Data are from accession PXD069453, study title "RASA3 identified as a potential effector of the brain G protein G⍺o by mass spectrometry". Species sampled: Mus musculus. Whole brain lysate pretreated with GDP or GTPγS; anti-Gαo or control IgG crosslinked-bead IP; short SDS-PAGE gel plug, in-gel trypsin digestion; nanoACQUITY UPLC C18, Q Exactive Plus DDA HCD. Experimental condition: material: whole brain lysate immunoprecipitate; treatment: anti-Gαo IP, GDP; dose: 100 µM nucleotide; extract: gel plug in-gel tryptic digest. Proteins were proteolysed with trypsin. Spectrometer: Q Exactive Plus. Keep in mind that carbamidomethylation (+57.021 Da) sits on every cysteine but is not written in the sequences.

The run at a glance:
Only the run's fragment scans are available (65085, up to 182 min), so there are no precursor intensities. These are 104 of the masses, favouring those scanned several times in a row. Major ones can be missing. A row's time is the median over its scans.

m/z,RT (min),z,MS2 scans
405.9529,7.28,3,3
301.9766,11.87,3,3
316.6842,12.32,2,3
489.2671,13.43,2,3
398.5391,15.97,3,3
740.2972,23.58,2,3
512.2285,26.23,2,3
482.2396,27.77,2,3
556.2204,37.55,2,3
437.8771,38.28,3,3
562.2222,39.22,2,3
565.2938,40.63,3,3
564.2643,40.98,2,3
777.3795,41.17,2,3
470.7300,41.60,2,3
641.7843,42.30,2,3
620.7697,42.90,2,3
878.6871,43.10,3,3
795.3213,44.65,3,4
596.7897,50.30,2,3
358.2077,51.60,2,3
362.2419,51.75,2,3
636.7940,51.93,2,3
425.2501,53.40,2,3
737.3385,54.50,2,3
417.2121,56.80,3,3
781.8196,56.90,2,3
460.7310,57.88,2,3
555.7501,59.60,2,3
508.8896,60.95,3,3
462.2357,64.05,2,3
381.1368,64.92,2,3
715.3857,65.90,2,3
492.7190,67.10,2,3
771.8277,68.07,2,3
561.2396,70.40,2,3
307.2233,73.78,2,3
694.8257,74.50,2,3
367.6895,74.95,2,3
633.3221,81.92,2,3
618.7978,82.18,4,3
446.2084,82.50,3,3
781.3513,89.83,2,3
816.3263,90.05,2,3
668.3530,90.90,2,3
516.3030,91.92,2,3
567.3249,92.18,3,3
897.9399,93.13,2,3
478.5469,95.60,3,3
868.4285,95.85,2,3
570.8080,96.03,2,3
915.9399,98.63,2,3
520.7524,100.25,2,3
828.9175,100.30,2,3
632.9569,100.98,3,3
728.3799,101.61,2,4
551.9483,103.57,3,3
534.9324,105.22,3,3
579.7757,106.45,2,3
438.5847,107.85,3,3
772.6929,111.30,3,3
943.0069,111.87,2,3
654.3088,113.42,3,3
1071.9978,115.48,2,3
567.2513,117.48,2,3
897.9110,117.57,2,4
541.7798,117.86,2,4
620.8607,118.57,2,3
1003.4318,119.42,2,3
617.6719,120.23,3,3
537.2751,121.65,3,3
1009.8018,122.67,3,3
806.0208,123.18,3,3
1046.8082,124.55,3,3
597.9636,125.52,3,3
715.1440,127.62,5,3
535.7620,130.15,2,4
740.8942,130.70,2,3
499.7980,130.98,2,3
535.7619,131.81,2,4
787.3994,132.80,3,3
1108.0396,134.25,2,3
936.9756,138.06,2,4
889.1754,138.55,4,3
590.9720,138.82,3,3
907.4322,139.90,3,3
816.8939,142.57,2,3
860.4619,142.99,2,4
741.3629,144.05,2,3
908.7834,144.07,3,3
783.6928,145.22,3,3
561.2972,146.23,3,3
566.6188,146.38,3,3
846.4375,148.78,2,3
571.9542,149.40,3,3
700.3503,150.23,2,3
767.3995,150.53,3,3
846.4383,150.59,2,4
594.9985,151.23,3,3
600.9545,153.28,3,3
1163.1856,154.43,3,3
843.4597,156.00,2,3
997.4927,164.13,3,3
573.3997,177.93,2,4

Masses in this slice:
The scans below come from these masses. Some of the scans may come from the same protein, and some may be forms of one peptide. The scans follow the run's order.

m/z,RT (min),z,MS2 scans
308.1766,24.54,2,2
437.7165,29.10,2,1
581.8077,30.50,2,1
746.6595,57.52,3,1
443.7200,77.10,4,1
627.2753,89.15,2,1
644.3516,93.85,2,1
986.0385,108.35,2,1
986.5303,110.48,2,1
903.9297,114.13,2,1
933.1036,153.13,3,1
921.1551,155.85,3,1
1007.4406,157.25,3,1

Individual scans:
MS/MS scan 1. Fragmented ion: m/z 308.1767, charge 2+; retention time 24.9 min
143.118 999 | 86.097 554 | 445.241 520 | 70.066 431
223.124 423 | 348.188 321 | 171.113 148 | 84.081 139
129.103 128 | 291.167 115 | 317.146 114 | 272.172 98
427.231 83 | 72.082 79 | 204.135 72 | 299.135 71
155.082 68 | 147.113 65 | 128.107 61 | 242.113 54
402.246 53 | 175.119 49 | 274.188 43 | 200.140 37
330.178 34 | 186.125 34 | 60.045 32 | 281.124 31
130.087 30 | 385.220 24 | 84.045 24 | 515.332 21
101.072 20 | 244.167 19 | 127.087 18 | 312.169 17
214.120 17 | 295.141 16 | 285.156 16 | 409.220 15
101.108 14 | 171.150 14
What it could be:
#1 GLPGSGK (prob. 99%)
Source protein: 2',3'-cyclic-nucleotide 3'-phosphodiesterase (Cnp, P16330) (or a close relative)
Fragment matches: 60.045: Imm-S, 70.066: Imm-P, 84.081: Imm-K-NH3, 86.097: Imm-L/I, 101.108: Imm-K, 127.087: int. PG-CO, 129.103: y1-H2O, 130.087: y1-NH3, 143.118: a2, 147.113: y1, 155.082: int. PG, 171.113: b2, 186.125: y2-H2O, 204.135: y2, 214.120: y5-H2O 2+, 223.124: y5 2+, 242.113: int. PGS, 291.167: y3, 299.135: int. PGSG, 330.178: y4-H2O, 348.188: y4, 427.231: y5-H2O, 445.241: y5

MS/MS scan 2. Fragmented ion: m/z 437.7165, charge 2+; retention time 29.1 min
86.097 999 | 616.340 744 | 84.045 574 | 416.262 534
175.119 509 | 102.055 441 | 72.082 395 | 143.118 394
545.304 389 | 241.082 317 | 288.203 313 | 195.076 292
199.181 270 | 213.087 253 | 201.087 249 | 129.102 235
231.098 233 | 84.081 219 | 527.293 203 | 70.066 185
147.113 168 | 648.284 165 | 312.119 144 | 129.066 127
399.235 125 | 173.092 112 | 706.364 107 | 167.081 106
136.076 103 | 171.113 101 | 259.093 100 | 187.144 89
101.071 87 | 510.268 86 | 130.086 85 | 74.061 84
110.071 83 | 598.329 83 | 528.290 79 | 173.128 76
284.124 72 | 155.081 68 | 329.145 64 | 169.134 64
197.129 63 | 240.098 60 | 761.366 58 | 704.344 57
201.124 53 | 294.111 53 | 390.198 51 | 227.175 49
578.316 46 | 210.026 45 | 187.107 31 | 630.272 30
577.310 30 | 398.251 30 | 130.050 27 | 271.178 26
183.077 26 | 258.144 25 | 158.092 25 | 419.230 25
What it could be:
#1 EEAEQIR (prob. 99%)
Source protein: Coiled-coil domain-containing protein 186 (Ccdc186, Q8C9S4) (or a close relative)
Fragment matches: 84.045: Imm-E-H2O, 86.097: Imm-L/I, 101.071: Imm-Q, 102.055: a1, 158.092: y1-NH3, 173.092: int. EA-CO, 175.119: y1, 183.077: int. EA-H2O, 201.087: int. EA, 231.098: a2, 241.082: b2-H2O, 259.093: b2, 271.178: y2-NH3, 288.203: y2, 312.119: b3-H2O, 329.145: int. AEQ, 398.251: y3-H2O, 399.235: y3-NH3, 416.262: y3, 527.293: y4-H2O, 545.304: y4, 598.329: y5-H2O, 616.340: y5

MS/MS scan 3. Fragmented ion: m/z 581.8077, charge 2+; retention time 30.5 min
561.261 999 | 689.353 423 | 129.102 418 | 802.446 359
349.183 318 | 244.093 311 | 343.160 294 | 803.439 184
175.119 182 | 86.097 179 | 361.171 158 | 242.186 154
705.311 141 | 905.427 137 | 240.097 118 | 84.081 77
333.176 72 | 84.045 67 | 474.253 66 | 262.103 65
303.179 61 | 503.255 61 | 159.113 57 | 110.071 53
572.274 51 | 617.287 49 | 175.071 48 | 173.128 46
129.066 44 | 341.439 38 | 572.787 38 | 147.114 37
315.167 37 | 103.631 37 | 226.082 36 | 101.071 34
What it could be:
#1 SSSVLKPDSSR (prob. 99%)
Source protein: Adhesion G protein-coupled receptor L1 (Adgrl1, Q80TR1)
Fragment matches: 84.081: Imm-K-NH3, 86.097: Imm-L/I, 175.071: b2, 175.119: y1, 242.186: int. LK, 244.093: b3-H2O, 262.103: b3, 333.176: a4, 343.160: b4-H2O, 349.183: y3, 361.171: b4, 474.253: b5, 561.261: y5, 689.353: y6, 802.446: y7

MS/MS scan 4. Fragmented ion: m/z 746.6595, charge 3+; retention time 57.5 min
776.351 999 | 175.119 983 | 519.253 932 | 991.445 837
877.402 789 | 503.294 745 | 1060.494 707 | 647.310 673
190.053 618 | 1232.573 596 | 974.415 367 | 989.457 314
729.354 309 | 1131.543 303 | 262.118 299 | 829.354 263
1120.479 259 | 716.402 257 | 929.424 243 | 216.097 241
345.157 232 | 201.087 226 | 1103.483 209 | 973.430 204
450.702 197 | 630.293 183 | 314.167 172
What it could be:
#1 [Acetyl]-M[Oxidation]KPAMETAAEENTEQSQER (prob. 75%)
#2 [Acetyl]-MKPAM[Oxidation]ETAAEENTEQSQER (prob. 25%)
The fragments leave the site open.
Source protein: Neuronal membrane glycoprotein M6-b (Gpm6b, P35803)
Fragment matches, taking the likeliest candidate: 175.119: y1, 190.053: b1, 201.087: int. AE, 216.097: int. NT, 450.702: b8-H2O 2+, 519.253: y4, 647.310: y5, 776.351: y6, 829.354: b7-H2O, 877.402: y7, 973.430: y8-H2O, 974.415: y8-NH3, 991.445: y8, 1120.479: y9

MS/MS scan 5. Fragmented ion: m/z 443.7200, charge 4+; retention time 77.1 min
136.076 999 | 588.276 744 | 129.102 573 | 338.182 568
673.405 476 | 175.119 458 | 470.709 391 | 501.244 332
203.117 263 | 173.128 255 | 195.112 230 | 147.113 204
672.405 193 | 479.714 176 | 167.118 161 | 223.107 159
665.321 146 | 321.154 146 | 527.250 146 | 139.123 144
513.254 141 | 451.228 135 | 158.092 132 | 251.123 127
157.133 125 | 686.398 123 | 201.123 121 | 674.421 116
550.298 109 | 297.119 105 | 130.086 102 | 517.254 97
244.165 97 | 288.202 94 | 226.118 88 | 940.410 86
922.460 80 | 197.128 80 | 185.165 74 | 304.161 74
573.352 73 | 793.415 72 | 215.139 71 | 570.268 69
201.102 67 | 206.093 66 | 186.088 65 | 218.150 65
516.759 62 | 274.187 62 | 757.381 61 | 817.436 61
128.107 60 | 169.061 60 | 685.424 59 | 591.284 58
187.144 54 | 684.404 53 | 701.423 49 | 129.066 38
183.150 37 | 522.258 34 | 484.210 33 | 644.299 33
What it could be:
#1 EGQKEDRDILSYYR (prob. 99%)
Source protein: Inositol 1,4,5-trisphosphate-gated calcium channel ITPR1 (Itpr1, P11881)
Fragment matches: 136.076: Imm-Y, 158.092: y1-NH3, 169.061: b2-H2O, 173.128: int. LS-CO, 175.119: y1, 186.088: int. GQ, 201.123: int. LS, 251.123: y3 2+, 297.119: b3-H2O, 321.154: y2-NH3, 338.182: y2, 470.709: b8-H2O 2+, 479.714: b8 2+, 501.244: y3, 527.250: b9-H2O 2+, 570.268: y4-H2O, 588.276: y4, 665.321: y10 2+, 940.410: b8-H2O

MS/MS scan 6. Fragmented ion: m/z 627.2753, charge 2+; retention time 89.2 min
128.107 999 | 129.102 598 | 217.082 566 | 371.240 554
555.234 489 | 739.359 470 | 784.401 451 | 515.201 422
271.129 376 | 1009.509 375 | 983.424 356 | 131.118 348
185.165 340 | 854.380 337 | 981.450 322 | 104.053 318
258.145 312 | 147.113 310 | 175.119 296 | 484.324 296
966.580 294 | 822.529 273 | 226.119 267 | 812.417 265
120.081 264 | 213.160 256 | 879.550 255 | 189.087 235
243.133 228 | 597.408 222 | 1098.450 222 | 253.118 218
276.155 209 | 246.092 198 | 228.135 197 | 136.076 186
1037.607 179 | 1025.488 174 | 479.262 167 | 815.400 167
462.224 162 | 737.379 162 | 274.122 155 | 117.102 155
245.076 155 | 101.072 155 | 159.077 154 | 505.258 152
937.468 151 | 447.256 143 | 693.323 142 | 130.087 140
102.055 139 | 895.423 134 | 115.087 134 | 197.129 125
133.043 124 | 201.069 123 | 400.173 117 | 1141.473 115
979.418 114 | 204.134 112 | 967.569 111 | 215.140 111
What it could be:
#1 [Acetyl]-LDEDLAGYCR (prob. 85%)
Source protein: 2',3'-cyclic-nucleotide 3'-phosphodiesterase (Cnp, P16330)
Fragment matches: 102.055: Imm-E, 128.107: a1, 133.043: Imm-C(cam), 136.076: Imm-Y, 175.119: y1, 243.133: a2, 253.118: b2-H2O, 271.129: b2, 400.173: b3, 515.201: b4, 555.234: y4, 739.359: y6, 854.380: y7, 983.424: y8, 1098.450: y9

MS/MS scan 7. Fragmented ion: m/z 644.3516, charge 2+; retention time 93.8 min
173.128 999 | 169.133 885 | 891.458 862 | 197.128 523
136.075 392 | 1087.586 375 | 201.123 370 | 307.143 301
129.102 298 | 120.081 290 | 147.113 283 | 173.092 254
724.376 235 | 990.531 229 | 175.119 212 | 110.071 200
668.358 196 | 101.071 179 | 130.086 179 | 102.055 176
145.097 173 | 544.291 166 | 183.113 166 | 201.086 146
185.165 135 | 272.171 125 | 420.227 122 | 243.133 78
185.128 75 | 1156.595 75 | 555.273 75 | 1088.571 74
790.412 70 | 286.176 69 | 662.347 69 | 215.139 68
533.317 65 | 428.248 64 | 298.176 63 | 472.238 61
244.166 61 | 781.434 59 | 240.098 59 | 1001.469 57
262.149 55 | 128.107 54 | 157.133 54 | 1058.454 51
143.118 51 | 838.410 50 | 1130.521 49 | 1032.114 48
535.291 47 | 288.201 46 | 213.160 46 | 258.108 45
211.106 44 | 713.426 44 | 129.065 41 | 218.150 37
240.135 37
What it could be:
#1 SIPVTQELICK (prob. 99%)
Source protein: Inositol 1,4,5-trisphosphate-gated calcium channel ITPR1 (Itpr1, P11881)
Fragment matches: 101.071: Imm-Q, 102.055: Imm-E, 129.102: y1-H2O, 130.086: y1-NH3, 147.113: y1, 169.133: int. PV-CO, 173.128: a2, 183.113: b2-H2O, 197.128: int. PV, 201.123: b2, 215.139: int. EL-CO, 240.098: int. QE-H2O, 243.133: int. EL, 258.108: int. QE, 298.176: b3, 307.143: y2, 420.227: y3, 472.238: int. TQEL, 533.317: y4, 535.291: y9-H2O 2+, 544.291: y9 2+, 555.273: int. PVTQE, 662.347: y5, 668.358: int. PVTQEL, 790.412: y6, 891.458: y7, 990.531: y8, 1087.586: y9

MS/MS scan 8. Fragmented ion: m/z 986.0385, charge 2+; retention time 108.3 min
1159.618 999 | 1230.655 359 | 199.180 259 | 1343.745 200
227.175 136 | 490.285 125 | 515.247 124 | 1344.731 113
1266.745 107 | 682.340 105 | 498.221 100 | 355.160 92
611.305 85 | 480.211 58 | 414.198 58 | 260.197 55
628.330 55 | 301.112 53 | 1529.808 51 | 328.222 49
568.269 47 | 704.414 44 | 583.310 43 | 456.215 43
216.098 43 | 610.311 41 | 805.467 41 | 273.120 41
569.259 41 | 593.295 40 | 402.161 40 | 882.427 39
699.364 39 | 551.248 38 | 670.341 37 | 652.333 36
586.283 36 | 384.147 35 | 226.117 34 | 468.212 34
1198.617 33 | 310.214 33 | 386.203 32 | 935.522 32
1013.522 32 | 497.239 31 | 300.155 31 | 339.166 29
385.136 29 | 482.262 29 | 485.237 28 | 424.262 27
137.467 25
What it could be:
#1 IITNGELAPQETTITEIK (prob. 99%)
Source protein: Adenylate kinase isoenzyme 5 (Ak5, Q920P5)
Fragment matches: 199.180: a2, 216.098: int. TN, 226.117: int. PQ, 227.175: b2, 260.197: y2, 273.120: int. TNG, 300.155: int. GEL, 301.112: int. NGE, 310.214: b3-H2O, 328.222: b3, 355.160: int. PQE, 386.203: int. ITNG, 402.161: int. TNGE, 414.198: int. NGEL, 482.262: b5-NH3, 490.285: y4, 610.311: b6-H2O, 611.305: b6-NH3, 628.330: b6, 670.341: int. PQETTI, 704.414: y6, 805.467: y7, 1159.618: y10, 1230.655: y11, 1343.745: y12, 1529.808: y14

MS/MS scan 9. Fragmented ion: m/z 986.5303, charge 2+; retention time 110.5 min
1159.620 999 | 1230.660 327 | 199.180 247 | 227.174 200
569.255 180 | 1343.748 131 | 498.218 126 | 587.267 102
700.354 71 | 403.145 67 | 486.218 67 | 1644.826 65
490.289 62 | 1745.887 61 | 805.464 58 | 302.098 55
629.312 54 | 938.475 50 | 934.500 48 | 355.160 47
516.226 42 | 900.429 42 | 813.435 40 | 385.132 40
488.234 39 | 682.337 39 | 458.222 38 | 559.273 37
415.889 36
Compared with scan 8, the neutral mass is about 0.98 Da heavier. Recurring here: scan 8's b2, y4, y7, y10, y11 and y12. Shifted by that mass: that scan's b6 to 629.312.
What it could be:
#1 IITN[Deamidated]GELAPQETTITEIK (prob. 85%)
Source protein: Adenylate kinase isoenzyme 5 (Ak5, Q920P5)
Fragment matches: 199.180: a2, 227.174: b2, 302.098: int. N[Deamidated]GE, 355.160: int. PQE, 403.145: int. TN[Deamidated]GE, 490.289: y4, 629.312: b6, 805.464: y7, 813.435: b8, 934.500: y8, 1159.620: y10, 1230.660: y11, 1343.748: y12, 1644.826: y15, 1745.887: y16

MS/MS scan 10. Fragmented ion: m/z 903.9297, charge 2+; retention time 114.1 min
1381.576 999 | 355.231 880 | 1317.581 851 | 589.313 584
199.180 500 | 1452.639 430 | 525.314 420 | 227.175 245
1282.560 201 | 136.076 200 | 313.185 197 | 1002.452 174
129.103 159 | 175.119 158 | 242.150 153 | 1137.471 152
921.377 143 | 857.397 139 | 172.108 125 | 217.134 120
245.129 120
What it could be:
#1 LLQAPFTDCGDGPM[Oxidation]LR (prob. 90%)
Source protein: Inositol 1,4,5-trisphosphate-gated calcium channel ITPR1 (Itpr1, P11881)
Fragment matches: 175.119: y1, 199.180: a2, 217.134: int. PF-CO, 227.175: b2, 242.150: int. LQ, 245.129: int. PF, 313.185: int. LQA, 355.231: b3, 525.314: y5-CH4SO, 589.313: y5, 857.397: y8-CH4SO, 921.377: y8, 1137.471: y10, 1317.581: y12-CH4SO, 1381.576: y12, 1452.639: y13

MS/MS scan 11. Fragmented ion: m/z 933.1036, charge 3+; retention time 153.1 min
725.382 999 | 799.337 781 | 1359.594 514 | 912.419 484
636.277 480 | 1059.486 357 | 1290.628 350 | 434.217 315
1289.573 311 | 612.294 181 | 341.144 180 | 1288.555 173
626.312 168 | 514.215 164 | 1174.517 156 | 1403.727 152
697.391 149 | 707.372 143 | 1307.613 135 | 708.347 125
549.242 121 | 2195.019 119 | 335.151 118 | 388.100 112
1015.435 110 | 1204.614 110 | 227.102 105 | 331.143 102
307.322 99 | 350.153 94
What it could be:
#1 LPNETAVPETGESLANDFLYSDVCR (prob. 99%)
Source protein: Inositol 1,4,5-trisphosphate-gated calcium channel ITPR1 (Itpr1, P11881)
Fragment matches: 227.102: int. PE, 335.151: y2, 341.144: int. PNE, 434.217: y3, 514.215: int. PETGE, 549.242: y4, 612.294: int. PNETAV, 626.312: b6, 636.277: y5, 707.372: b7-H2O, 708.347: b7-NH3, 725.382: b7, 799.337: y6, 912.419: y7, 1059.486: y8, 1174.517: y9, 1288.555: y10, 1307.613: b13-H2O, 1359.594: y11

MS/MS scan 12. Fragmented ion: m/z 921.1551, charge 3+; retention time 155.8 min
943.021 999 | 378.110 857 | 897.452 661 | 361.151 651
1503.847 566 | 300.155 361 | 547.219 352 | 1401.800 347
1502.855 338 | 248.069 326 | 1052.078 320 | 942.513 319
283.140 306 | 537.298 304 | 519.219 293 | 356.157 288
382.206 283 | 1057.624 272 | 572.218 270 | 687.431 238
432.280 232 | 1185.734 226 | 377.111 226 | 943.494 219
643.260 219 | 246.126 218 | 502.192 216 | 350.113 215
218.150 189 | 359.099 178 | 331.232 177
What it could be:
#1 LGESCIFAPANVTSEKEIQAALTLAK (prob. 90%)
Source protein: 3-hydroxyacyl-CoA dehydrogenase type-2 (Hsd17b10, A2AFQ2)
Fragment matches: 218.150: y2, 283.140: int. PAN, 300.155: b3, 331.232: y3, 359.099: int. ESC-H2O, 361.151: int. SCI, 377.111: int. ESC, 382.206: int. PANV, 432.280: y4, 519.219: a5, 547.219: b5, 687.431: y7, 942.513: y18 2+, 1057.624: y10, 1185.734: y11, 1401.800: y13, 1502.855: y14, 1503.847: y14 M+1

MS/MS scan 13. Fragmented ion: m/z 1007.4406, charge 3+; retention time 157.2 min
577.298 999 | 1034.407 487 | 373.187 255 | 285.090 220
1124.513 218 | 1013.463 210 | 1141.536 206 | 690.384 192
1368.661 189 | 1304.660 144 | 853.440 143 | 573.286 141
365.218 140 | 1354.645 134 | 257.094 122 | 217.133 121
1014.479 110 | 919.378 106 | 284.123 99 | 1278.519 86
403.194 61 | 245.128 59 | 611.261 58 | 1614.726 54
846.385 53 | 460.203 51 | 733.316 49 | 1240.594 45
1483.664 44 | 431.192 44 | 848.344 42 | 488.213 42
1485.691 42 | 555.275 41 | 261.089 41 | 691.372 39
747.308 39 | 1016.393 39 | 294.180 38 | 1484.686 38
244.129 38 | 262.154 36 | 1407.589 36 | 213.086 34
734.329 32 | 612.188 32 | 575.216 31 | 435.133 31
What it could be:
#1 TDDKICDADPFQMENVQCYLPDAFK (prob. 99%)
Source protein: Adhesion G protein-coupled receptor L1 (Adgrl1, Q80TR1)
Fragment matches: 213.086: int. DP, 217.133: int. PF-CO, 244.129: int. DK, 245.128: int. PF, 261.089: int. ME, 284.123: int. ADP, 294.180: y2, 365.218: y3, 373.187: int. PFQ, 431.192: int. ADPF, 460.203: b4, 488.213: int. DPFQ, 555.275: b5-H2O, 573.286: b5, 577.298: y5, 690.384: y6, 733.316: b6, 747.308: int. PFQMEN, 848.344: b7, 853.440: y7, 919.378: b8, 1013.463: y8, 1016.393: b9-H2O, 1034.407: b9, 1124.513: y9-NH3, 1141.536: y9, 1240.594: y10, 1278.519: b11, 1354.645: y11, 1614.726: y13

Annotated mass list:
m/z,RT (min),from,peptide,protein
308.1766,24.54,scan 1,GLPGSGK,Cnp (or a close relative)
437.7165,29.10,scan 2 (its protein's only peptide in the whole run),EEAEQIR,Ccdc186 (or a close relative) (rests on one peptide)
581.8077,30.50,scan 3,SSSVLKPDSSR,Adgrl1
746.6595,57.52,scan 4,[Acetyl]-M[Oxidation]KPAMETAAEENTEQSQER (site uncertain),Gpm6b
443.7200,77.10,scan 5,EGQKEDRDILSYYR,Itpr1
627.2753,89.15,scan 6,[Acetyl]-LDEDLAGYCR,Cnp
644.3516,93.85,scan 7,SIPVTQELICK,Itpr1
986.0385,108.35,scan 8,IITNGELAPQETTITEIK,Ak5
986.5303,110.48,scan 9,IITN[Deamidated]GELAPQETTITEIK,Ak5
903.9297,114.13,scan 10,LLQAPFTDCGDGPM[Oxidation]LR,Itpr1
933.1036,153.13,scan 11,LPNETAVPETGESLANDFLYSDVCR,Itpr1
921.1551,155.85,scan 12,LGESCIFAPANVTSEKEIQAALTLAK,Hsd17b10
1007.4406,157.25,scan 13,TDDKICDADPFQMENVQCYLPDAFK,Adgrl1

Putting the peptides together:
- Scans 1 and 6: 2 peptides of 2',3'-cyclic-nucleotide 3'-phosphodiesterase (Cnp, P16330). These scans cover residues 57-63 and 103-112 of its 420 residues. 1 of the peptides could also come from a close relative.
- Scans 3 and 13: 2 peptides of Adhesion G protein-coupled receptor L1 (Adgrl1, Q80TR1). These scans cover residues 66-90 and 1026-1036 of its 1466 residues.
- Scans 5, 7, 10 and 11: 4 peptides of Inositol 1,4,5-trisphosphate-gated calcium channel ITPR1 (Itpr1, P11881). These scans cover residues 522-537, 644-654, 721-734 and 2473-2497 of its 2749 residues.